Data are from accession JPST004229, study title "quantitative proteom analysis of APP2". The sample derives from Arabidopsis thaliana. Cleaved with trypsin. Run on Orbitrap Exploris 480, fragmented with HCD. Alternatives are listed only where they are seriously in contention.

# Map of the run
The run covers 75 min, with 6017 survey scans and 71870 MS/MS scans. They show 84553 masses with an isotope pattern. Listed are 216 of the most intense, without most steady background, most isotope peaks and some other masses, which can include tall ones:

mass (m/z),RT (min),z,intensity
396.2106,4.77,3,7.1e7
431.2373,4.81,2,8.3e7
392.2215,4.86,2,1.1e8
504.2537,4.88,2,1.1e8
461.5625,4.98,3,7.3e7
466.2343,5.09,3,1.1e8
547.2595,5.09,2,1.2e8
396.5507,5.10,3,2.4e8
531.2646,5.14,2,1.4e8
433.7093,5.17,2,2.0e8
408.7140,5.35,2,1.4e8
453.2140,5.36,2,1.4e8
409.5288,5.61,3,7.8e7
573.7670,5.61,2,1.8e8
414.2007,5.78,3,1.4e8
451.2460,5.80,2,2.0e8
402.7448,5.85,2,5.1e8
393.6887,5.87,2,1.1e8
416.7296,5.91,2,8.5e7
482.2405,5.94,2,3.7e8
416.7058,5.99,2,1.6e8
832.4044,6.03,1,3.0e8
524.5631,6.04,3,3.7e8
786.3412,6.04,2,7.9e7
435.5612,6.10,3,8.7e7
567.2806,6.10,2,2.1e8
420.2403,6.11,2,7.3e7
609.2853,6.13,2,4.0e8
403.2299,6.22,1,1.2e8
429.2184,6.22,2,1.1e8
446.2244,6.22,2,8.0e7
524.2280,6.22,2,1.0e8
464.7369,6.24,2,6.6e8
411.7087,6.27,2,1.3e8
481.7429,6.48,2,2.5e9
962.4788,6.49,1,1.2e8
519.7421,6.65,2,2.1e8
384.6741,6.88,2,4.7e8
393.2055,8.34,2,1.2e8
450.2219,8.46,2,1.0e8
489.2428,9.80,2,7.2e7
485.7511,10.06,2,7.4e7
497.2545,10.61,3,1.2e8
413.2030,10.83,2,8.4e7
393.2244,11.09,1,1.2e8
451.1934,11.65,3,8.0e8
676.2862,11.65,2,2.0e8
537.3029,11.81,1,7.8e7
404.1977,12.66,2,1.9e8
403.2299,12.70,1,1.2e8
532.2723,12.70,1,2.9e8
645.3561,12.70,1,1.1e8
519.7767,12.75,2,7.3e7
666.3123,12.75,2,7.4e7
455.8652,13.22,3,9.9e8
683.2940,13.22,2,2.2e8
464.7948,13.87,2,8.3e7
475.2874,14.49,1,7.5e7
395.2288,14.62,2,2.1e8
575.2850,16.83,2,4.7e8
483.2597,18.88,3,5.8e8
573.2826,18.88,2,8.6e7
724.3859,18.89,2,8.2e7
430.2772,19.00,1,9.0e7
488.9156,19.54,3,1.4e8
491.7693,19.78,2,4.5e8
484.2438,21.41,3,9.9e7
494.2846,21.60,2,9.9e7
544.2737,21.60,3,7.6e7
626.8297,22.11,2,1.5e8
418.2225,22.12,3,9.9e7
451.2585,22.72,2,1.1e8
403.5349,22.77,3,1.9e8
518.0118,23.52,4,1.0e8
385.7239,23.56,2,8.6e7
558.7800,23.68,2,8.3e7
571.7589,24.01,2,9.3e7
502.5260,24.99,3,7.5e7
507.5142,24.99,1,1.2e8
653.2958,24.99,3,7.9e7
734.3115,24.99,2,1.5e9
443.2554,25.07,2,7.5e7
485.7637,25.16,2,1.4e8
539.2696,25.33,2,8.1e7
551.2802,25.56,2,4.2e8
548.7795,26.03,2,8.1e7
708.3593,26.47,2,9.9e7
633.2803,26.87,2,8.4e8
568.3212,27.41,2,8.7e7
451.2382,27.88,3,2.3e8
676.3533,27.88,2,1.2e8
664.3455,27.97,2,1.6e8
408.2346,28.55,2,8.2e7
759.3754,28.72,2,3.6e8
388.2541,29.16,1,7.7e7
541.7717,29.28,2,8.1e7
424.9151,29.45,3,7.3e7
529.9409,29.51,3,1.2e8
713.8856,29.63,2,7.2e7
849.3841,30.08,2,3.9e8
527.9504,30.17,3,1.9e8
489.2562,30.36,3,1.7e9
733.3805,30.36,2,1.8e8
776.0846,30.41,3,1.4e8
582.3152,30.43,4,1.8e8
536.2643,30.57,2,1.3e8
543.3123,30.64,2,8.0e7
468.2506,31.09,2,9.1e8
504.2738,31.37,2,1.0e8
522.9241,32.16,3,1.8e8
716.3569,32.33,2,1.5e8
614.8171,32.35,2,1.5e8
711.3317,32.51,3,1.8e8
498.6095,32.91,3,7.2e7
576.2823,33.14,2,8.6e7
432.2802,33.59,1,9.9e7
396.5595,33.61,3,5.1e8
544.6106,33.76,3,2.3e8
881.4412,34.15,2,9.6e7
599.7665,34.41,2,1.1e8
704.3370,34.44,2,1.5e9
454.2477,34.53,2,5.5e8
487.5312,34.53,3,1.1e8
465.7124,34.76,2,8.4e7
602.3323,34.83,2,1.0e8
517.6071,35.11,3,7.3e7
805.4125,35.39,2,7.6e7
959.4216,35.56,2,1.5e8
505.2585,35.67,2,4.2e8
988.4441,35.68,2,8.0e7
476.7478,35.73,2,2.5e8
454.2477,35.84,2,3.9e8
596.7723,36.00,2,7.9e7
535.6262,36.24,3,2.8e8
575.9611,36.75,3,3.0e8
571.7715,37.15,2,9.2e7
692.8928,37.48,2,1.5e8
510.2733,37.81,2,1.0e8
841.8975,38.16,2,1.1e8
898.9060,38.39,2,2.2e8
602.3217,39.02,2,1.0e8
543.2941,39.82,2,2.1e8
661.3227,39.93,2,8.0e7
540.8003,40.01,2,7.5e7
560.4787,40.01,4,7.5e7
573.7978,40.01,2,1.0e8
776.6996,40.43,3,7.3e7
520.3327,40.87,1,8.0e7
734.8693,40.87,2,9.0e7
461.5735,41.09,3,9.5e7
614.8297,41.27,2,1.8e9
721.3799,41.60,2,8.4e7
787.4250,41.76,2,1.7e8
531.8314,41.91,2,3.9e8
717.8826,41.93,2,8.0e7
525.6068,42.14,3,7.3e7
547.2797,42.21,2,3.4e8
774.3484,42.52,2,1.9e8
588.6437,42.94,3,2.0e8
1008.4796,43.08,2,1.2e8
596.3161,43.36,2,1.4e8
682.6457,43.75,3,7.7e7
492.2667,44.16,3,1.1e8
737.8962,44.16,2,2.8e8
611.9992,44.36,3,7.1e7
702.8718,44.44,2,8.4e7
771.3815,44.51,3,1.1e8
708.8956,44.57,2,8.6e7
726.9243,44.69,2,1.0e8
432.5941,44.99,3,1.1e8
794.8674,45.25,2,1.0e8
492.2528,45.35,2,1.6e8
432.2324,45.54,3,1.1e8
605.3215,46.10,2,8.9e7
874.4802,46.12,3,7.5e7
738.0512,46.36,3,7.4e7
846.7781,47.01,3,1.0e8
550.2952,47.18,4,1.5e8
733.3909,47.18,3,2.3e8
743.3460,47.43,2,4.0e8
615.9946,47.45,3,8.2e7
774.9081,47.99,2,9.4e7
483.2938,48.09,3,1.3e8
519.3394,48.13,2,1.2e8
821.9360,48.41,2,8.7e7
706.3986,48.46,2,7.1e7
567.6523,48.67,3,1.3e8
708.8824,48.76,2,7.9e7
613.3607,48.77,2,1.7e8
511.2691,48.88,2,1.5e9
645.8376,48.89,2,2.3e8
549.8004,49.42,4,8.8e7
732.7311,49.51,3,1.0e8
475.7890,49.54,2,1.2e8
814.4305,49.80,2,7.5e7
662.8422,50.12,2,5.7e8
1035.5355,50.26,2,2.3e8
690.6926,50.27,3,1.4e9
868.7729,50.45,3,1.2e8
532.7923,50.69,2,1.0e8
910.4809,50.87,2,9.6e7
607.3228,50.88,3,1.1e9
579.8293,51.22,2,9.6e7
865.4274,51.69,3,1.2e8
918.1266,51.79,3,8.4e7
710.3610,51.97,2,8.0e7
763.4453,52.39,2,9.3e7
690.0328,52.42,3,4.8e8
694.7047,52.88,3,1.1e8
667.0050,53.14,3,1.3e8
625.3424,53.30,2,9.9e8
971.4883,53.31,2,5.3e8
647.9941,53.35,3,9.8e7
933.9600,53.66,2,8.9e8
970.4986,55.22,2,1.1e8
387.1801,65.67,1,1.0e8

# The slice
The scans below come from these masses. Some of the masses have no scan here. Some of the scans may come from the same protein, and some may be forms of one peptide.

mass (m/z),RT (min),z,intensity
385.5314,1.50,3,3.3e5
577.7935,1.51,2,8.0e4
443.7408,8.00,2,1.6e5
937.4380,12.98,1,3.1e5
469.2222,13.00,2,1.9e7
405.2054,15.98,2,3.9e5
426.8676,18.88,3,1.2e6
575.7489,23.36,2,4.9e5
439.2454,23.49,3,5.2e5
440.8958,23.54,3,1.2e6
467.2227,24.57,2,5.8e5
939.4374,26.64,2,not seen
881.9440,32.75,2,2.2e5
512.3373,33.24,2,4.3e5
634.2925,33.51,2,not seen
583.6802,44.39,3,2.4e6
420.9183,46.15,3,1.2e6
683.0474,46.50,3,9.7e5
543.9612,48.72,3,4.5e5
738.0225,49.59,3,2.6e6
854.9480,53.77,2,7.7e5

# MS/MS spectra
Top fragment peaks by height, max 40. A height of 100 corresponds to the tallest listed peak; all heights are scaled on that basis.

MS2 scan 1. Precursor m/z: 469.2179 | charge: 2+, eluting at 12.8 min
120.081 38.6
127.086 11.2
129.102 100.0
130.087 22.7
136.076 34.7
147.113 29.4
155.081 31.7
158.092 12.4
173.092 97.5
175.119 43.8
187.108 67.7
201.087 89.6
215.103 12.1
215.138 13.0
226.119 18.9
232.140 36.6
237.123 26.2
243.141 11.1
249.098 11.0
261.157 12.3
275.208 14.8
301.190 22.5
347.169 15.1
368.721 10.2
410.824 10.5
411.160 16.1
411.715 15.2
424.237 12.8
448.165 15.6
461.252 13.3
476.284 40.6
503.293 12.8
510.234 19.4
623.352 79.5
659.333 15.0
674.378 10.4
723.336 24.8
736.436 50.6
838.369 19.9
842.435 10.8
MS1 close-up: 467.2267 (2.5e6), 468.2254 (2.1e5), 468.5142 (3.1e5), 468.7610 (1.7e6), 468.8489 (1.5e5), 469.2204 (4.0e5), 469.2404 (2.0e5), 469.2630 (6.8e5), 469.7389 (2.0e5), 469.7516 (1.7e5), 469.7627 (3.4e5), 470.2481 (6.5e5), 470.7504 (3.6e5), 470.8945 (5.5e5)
Ion assignments: 147.113 y1; 261.157 y2; 723.336 y6; 215.103 b2; 129.102 y1-H2O; 130.087 y1-NH3; 659.333 y6-CH4SO; 187.108 a2
Proposed sequence: DVLDSM[Oxidation]NK [90%]

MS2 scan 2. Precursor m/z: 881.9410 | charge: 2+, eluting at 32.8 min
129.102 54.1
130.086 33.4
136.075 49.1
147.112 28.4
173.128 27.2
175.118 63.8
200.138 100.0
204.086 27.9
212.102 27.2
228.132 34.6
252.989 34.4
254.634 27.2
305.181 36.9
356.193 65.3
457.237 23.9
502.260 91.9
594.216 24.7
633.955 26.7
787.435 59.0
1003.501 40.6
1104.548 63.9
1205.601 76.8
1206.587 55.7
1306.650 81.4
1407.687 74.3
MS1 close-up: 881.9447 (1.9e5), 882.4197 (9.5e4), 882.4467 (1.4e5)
Ion assignments: 175.118 y1; 502.260 y4; 787.435 y7; 1003.501 y9; 1104.548 y10; 1205.601 y11; 1306.650 y12; 1407.687 y13; 228.132 b2; 356.193 b3; 457.237 b4; 200.138 a2
Proposed sequence: NLQTTTTTDATLPTER [99%]

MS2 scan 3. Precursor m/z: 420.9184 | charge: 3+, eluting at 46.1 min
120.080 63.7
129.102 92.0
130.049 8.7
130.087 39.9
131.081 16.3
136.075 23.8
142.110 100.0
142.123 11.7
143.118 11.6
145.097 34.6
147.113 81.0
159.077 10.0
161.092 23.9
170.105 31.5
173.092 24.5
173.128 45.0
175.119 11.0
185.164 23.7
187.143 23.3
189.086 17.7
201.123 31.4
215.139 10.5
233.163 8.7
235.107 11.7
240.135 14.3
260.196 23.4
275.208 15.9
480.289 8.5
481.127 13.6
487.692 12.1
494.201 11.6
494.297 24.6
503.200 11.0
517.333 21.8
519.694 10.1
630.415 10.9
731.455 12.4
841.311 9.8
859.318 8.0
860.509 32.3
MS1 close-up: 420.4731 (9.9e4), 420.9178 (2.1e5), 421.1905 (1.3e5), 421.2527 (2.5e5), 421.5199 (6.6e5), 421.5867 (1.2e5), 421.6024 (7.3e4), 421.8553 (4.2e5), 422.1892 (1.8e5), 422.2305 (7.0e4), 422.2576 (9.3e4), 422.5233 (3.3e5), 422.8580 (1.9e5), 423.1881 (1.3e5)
Ion assignments: 147.113 y1; 275.208 y2; 517.333 y4; 630.415 y5; 731.455 y6; 860.509 y7; 480.289 y8^2; 189.086 b2; 129.102 y1-H2O; 130.087 y1-NH3; 161.092 a2
Proposed sequence: TSLVETLLEKK [99%]

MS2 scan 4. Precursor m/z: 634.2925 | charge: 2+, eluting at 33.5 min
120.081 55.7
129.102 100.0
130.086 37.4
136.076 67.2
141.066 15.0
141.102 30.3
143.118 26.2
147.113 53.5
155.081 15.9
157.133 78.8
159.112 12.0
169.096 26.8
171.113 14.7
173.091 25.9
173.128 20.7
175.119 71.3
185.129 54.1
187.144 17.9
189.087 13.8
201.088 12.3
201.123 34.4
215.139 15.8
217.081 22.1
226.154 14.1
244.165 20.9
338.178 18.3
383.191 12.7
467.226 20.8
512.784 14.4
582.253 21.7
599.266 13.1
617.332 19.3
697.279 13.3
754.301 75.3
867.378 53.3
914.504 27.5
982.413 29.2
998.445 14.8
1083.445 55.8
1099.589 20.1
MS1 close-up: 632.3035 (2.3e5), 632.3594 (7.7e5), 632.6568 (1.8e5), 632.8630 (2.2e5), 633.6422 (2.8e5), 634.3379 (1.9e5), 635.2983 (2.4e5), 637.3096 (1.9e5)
Ion assignments: 175.119 y1; 467.226 y3; 582.253 y4; 697.279 y5; 754.301 y6; 867.378 y7; 982.413 y8; 185.129 b2; 383.191 b4-H2O; 157.133 a2; 143.118 int LG-CO; 171.113 int LG; 187.144 int LT-CO; 189.087 int TD-CO; 215.139 int LT; 217.081 int TD; 136.076 Imm-Y
Proposed sequence: ALTDLGDDEYR [99%]

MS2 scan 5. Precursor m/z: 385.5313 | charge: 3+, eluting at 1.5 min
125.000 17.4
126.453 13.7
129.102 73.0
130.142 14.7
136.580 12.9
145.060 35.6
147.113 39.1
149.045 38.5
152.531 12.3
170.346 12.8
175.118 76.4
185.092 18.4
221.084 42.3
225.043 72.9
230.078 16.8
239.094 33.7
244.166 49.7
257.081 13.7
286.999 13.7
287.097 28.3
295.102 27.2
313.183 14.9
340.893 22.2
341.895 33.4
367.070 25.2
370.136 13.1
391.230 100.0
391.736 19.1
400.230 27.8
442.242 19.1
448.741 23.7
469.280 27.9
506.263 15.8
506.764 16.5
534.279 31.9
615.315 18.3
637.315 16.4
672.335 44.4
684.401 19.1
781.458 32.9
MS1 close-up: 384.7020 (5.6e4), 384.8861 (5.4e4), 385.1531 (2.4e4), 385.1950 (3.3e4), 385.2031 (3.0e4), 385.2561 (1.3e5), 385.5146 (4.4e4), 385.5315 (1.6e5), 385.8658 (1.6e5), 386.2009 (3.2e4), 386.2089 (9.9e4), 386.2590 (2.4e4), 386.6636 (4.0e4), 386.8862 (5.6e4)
Ion assignments: 147.113 y1; 244.166 y2; 469.280 y4; 684.401 y6; 781.458 y7; 391.230 y7^2; 448.741 y8^2; 534.279 y11^2; 145.060 b2; 129.102 y1-H2O; 230.078 int GGD; 287.097 int GGGD
Proposed sequence: SGGGDPSKPQPK [99%]

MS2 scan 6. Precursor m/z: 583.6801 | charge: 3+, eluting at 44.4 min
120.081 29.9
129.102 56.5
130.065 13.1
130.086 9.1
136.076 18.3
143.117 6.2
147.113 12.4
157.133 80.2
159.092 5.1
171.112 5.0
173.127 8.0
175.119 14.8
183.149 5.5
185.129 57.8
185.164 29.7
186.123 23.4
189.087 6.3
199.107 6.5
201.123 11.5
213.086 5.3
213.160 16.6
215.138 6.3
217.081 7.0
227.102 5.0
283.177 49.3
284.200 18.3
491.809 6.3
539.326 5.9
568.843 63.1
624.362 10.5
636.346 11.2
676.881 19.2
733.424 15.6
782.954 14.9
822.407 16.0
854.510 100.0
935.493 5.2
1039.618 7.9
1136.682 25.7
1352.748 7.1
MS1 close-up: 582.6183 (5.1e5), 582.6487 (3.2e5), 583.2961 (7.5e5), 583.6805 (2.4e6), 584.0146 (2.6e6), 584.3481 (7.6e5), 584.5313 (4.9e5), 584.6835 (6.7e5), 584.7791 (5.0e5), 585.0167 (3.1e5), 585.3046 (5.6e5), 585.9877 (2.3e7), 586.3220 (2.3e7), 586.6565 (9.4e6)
Ion assignments: 175.119 y1; 854.510 y7; 491.809 y8^2; 1039.618 y9; 1136.682 y10; 568.843 y10^2; 1352.748 y12; 676.881 y12^2; 733.424 y13^2; 782.954 y14^2; 185.129 b2; 284.200 b3; 624.362 y11-H2O^2; 157.133 a2; 173.127 int IS-CO; 185.164 int IV-CO; 186.123 int GK; 189.087 int SE-CO; 199.107 int EP-CO; 201.123 int IS; 213.160 int IV; 217.081 int SE; 227.102 int EP; 283.177 int PGK
Proposed sequence: AIVISEPGKPEVLQLR [99%]

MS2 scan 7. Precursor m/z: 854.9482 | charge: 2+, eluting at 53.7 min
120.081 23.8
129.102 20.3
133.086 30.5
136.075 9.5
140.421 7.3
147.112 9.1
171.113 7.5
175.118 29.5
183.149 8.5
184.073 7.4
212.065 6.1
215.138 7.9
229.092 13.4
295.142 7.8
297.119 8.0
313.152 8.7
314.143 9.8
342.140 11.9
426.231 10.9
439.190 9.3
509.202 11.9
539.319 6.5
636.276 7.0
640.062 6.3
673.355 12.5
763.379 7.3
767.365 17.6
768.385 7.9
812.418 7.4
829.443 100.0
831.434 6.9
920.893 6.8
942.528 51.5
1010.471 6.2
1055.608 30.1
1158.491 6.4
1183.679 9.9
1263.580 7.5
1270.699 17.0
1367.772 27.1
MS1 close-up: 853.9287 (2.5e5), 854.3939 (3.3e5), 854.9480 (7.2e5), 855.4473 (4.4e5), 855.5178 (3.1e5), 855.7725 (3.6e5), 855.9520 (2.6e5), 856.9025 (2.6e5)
Ion assignments: 175.118 y1; 829.443 y7; 942.528 y8; 1055.608 y9; 1183.679 y10; 1270.699 y11; 1367.772 y12; 342.140 b3; 439.190 b4; 767.365 b7; 812.418 y7-NH3; 509.202 b5-NH3; 636.276 b6-H2O; 314.143 a3; 229.092 int NN; 295.142 int PSQ-H2O; 313.152 int PSQ; 426.231 int PSQL; 539.319 int PSQLL
Proposed sequence: [Acetyl]-ANNPSQLLPSELIDR [99%]

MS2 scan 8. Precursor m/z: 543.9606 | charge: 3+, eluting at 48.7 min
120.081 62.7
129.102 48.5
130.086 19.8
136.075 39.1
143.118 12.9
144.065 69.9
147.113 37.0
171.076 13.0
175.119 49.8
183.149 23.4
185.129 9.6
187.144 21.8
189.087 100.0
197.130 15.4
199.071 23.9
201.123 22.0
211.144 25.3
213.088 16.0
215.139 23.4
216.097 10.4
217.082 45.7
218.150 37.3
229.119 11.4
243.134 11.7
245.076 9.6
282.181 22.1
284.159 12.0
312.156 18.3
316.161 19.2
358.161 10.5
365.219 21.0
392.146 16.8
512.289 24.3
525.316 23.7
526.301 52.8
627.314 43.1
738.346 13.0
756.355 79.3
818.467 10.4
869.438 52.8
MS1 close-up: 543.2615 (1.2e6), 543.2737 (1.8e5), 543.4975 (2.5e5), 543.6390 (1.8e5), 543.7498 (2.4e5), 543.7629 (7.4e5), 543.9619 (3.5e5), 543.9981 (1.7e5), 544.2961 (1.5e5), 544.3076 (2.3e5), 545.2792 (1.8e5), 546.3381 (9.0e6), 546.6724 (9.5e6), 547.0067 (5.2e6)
Ion assignments: 147.113 y1; 218.150 y2; 129.102 y1-H2O; 130.086 y1-NH3; 201.123 y2-NH3; 143.118 a2
Proposed sequence: LGSDQLVLAGLESEAK [60%]; else GGGYISLENLIFFAK at M+1 [10%]
Another sequence also explains some of the peaks.

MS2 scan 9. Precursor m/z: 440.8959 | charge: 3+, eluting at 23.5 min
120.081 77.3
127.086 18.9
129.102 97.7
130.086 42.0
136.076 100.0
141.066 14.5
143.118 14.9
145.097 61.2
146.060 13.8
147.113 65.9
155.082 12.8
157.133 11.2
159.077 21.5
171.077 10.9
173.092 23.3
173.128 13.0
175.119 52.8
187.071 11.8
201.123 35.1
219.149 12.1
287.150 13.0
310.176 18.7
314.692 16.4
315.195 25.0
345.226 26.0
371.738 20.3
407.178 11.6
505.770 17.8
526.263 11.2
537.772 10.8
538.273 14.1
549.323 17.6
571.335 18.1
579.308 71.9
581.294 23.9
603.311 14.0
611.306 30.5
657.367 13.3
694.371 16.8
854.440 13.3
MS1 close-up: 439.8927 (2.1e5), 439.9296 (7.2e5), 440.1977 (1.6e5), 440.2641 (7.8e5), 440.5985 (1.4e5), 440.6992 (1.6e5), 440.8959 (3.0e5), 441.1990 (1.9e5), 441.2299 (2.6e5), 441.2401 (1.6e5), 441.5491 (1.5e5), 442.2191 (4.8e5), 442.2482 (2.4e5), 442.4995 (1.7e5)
Ion assignments: 175.119 y1; 345.226 y3; 603.311 y5; 537.772 y9^2; 611.306 y10^2; 571.335 b5; 854.440 y8-CH4SO; 505.770 y9-CH4SO^2; 579.308 y10-CH4SO^2; 219.149 a2; 120.081 Imm-F; 538.273 y9^2 isotope
Proposed sequence: VFRPAM[Oxidation]EEGIR [99%]

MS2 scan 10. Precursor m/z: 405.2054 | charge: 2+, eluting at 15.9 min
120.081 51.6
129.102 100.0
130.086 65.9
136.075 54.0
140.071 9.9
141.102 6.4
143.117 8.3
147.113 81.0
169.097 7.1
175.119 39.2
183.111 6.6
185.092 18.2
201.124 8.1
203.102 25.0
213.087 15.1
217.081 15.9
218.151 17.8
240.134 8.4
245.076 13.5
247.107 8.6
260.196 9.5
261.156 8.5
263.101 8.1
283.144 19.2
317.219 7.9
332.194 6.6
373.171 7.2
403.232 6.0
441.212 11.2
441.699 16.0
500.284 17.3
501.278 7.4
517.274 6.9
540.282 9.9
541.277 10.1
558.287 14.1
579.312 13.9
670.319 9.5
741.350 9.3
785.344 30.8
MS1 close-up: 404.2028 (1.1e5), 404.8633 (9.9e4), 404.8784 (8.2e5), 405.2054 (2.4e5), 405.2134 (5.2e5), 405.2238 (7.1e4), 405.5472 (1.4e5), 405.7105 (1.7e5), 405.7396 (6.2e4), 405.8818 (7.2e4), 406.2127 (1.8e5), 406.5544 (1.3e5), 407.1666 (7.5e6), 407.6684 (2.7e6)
Ion assignments: 147.113 y1; 218.151 y2; 317.219 y3; 579.312 y5; 129.102 y1-H2O; 130.086 y1-NH3; 201.124 y2-NH3; 213.087 b2-H2O; 203.102 a2; 120.081 Imm-F
Proposed sequence: TEDFVAK [95%]

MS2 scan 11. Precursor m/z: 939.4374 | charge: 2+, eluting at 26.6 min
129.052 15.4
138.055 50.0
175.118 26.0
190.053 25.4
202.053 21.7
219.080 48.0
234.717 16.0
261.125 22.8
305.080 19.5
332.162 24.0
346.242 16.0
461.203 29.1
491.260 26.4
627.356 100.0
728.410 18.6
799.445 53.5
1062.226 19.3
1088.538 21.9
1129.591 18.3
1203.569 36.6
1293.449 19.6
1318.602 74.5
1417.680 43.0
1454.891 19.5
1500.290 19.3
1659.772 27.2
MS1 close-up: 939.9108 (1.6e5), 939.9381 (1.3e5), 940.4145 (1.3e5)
Ion assignments: 175.118 y1; 491.260 y4; 1088.538 y9; 1203.569 y10; 1318.602 y11; 1417.680 y12; 1659.772 y14; 219.080 b2; 332.162 b3; 461.203 b4; 261.125 int M[Oxidation]L
Proposed sequence: AM[Oxidation]LEVDDQQQNVTSQR [99%]

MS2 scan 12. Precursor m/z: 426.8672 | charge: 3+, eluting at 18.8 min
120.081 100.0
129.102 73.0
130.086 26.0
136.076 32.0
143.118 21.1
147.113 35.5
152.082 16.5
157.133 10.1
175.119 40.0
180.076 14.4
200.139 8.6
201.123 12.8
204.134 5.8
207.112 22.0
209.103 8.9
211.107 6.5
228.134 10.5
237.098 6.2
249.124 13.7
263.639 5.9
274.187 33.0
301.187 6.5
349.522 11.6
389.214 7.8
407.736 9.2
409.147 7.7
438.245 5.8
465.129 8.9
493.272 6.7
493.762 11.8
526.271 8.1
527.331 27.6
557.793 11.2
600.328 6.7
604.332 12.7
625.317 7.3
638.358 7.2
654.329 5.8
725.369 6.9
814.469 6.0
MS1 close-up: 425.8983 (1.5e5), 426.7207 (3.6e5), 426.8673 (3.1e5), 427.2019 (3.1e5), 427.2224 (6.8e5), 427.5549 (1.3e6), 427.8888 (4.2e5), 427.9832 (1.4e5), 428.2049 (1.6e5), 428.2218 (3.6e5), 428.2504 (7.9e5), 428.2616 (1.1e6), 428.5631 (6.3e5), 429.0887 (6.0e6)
Ion assignments: 147.113 y1; 604.332 y5; 814.469 y7; 407.736 y7^2; 465.129 b4; 129.102 y1-H2O; 130.086 y1-NH3
Proposed sequence: SM[Oxidation]DDPLEEAKK [90%]

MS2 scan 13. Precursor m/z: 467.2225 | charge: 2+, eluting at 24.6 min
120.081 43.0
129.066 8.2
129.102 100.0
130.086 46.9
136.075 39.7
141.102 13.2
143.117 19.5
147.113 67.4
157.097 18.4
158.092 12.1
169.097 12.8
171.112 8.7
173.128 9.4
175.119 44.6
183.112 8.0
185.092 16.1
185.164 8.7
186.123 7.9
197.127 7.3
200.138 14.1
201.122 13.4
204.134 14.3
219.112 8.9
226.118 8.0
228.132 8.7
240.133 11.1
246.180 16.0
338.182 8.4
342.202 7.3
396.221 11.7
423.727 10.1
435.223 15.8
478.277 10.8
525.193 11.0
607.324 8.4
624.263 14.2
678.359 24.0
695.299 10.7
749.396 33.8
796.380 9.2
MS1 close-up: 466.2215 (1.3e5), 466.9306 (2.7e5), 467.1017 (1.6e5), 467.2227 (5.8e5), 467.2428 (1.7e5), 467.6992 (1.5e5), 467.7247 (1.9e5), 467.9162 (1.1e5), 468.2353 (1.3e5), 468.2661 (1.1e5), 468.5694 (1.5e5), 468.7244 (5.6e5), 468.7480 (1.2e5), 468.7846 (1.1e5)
Ion assignments: 147.113 y1; 246.180 y2; 129.102 y1-H2O; 130.086 y1-NH3; 624.263 b5-CH4SO; 435.223 p-CH4SO^2; 136.075 Imm-Y
Proposed sequence: M[Oxidation]YDYVVK [90%]
Probable co-eluting peptide: SPAAEGVFR (2+, m/z 467.24): 175.119 y1; 185.092 b2; 478.277 y4; 607.324 y5; 678.359 y6; 749.396 y7

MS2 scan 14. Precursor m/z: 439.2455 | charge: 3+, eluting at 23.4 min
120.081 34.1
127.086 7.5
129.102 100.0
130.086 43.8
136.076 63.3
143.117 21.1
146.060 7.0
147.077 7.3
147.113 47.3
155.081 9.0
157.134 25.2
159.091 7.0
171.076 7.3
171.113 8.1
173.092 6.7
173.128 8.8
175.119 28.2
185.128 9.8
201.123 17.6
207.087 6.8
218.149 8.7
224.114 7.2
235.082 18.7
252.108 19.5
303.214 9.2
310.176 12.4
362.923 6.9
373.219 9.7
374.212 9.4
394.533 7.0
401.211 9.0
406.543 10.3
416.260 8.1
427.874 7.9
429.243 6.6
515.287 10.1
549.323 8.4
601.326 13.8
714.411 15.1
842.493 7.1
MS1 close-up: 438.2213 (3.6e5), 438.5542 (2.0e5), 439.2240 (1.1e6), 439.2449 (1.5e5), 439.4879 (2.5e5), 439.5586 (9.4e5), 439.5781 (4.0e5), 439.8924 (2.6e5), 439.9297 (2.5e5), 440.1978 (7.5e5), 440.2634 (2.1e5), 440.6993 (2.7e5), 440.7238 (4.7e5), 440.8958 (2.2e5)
Ion assignments: 175.119 y1; 373.219 y3; 601.326 y5; 714.411 y6; 842.493 y7; 185.128 b2; 157.134 a2
Proposed sequence: ALSSDKIVEPTR [99%]

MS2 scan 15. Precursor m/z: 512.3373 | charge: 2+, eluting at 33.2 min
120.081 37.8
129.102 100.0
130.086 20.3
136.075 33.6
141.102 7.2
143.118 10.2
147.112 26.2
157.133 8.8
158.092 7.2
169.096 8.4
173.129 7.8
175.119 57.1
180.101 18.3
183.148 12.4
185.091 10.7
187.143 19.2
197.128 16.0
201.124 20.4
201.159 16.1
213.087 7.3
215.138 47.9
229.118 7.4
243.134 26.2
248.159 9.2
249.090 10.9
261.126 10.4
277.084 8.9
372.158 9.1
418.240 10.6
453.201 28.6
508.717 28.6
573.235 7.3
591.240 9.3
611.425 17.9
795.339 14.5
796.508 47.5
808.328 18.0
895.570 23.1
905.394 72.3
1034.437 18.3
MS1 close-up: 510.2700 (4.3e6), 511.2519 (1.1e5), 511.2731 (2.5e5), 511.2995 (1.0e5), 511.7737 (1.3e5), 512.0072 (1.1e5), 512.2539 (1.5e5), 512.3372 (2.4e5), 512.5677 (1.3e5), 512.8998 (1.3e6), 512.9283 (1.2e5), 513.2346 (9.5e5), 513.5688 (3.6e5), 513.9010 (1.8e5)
Ion assignments: 175.119 y1; 611.425 y5; 796.508 y7; 895.570 y8; 158.092 y1-NH3
Proposed sequence: KVNAPLLLR [99%]

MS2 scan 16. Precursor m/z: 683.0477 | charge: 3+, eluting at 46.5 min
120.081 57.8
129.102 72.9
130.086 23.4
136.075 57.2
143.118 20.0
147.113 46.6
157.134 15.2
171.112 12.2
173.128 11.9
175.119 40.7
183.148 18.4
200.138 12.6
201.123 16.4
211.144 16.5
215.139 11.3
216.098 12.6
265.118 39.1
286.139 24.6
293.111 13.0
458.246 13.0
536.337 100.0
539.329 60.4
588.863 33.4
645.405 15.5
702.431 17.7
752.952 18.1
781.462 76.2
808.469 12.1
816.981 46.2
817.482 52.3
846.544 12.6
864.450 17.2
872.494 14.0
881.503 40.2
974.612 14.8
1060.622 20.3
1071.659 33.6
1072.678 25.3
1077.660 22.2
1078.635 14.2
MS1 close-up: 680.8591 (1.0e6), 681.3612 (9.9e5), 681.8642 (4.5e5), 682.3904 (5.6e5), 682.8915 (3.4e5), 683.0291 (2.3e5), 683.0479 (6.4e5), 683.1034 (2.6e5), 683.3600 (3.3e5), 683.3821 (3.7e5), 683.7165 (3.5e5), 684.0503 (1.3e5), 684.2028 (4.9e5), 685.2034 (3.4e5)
Ion assignments: 175.119 y1; 1077.660 y10; 539.329 y10^2; 588.863 y11^2; 645.405 y12^2; 702.431 y13^2; 752.952 y14^2; 781.462 y15^2; 816.981 y16^2; 881.503 y17^2; 286.139 b3; 1060.622 y10-NH3; 808.469 y16-NH3^2; 872.494 y17-H2O^2; 817.482 y16^2 isotope
Proposed sequence: DGIEAGTNLVPVSVPRPVAR [90%]

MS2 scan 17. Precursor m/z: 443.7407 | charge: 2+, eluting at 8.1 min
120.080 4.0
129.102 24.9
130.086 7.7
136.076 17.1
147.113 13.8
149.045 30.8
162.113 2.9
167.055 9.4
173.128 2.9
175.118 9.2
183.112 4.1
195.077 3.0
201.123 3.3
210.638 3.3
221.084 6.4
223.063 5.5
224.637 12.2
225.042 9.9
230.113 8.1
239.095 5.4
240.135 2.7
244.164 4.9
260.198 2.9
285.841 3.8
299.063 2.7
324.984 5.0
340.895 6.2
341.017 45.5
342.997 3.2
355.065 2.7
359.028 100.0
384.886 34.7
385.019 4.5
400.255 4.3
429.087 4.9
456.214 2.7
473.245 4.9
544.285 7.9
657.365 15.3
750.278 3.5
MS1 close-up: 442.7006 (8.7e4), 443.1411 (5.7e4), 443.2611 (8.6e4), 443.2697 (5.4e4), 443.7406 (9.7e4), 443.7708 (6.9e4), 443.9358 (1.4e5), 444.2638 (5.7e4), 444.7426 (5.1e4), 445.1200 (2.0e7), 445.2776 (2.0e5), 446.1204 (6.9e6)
Ion assignments: 175.118 y1; 473.245 y4; 544.285 y5; 657.365 y6; 230.113 b2; 456.214 y4-NH3
Proposed sequence: TQIAPNSR [90%]

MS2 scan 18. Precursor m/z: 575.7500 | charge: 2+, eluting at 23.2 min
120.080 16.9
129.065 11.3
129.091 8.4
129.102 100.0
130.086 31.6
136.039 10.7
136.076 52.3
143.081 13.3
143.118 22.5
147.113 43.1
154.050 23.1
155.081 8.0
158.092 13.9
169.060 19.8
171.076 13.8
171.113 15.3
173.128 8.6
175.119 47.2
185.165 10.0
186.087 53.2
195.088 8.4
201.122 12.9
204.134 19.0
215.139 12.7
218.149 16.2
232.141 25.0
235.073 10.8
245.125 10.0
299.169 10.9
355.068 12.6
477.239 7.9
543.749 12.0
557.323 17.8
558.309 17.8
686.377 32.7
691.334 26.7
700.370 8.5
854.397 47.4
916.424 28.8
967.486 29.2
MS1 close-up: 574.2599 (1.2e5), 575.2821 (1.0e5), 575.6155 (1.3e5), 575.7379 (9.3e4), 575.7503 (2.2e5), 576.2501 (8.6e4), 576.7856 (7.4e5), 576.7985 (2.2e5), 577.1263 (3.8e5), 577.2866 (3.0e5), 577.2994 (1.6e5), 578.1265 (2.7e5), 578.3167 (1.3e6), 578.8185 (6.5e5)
Ion assignments: 147.113 y1; 218.149 y2; 686.377 y6; 916.424 y8; 235.073 b2; 129.102 y1-H2O; 130.086 y1-NH3; 201.122 y2-NH3; 171.076 b2-CH4SO; 543.749 p-CH4SO^2
Proposed sequence: SM[Oxidation]DDPLEEAK [90%]

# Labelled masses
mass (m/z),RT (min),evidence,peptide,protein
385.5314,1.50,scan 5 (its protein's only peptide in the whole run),SGGGDPSKPQPK,NOI4 (rests on one peptide)
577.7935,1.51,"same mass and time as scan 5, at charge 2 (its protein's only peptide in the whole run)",SGGGDPSKPQPK,NOI4 (rests on one peptide)
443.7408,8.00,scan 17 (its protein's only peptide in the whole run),TQIAPNSR,peptidyl-tRNA hydrolase (A0A7G2FBD9) (rests on one peptide)
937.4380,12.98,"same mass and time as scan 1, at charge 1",DVLDSM[Oxidation]NK,GLPK
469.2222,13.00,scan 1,DVLDSM[Oxidation]NK,GLPK
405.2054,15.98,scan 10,TEDFVAK,Enoyl reductase (ER) domain-containing protein (A0A178V300)
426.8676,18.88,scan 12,SM[Oxidation]DDPLEEAKK,F17N18.110
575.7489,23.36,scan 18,SM[Oxidation]DDPLEEAK,F17N18.110
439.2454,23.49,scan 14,ALSSDKIVEPTR,HSK
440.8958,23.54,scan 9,VFRPAM[Oxidation]EEGIR,GLPK
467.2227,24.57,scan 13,M[Oxidation]YDYVVK,SFGH
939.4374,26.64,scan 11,AM[Oxidation]LEVDDQQQNVTSQR,SH3P1
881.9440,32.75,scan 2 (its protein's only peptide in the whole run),NLQTTTTTDATLPTER,At3g04760 (rests on one peptide)
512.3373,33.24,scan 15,KVNAPLLLR,SFGH
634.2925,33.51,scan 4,ALTDLGDDEYR,glucose-6-phosphate 1-epimerase (A0A178V3N2)
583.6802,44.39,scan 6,AIVISEPGKPEVLQLR,Enoyl reductase (ER) domain-containing protein (A0A178V300)
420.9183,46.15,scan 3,TSLVETLLEKK,At5g06060
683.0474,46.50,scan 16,DGIEAGTNLVPVSVPRPVAR,F17N18.110
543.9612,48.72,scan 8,LGSDQLVLAGLESEAK (uncertain),"HSK, if the peptide is right"
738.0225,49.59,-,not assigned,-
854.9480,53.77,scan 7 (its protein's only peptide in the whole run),[Acetyl]-ANNPSQLLPSELIDR,LSM5 (rests on one peptide)

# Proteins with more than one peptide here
- Scans 1 and 9: 2 peptides of Glycerol kinase (GLPK, Q9M8L4). These scans cover residues 401-408 and 490-500 of its 522 residues.
- Scans 6 and 10: 2 peptides of Enoyl reductase (ER) domain-containing protein (At4g21580, A0A178V300). These scans cover residues 3-18 and 193-199 of its 325 residues.
- Scans 12, 16 and 18: 3 peptides of Uncharacterized protein AT4g13220 (F17N18.110, Q9SVQ5). These scans cover residues 83-102 and 164-174 of its 180 residues.
- Scans 13 and 15: 2 peptides of S-formylglutathione hydrolase (SFGH, Q8LAS8). These scans cover residues 122-128 and 247-255 of its 284 residues.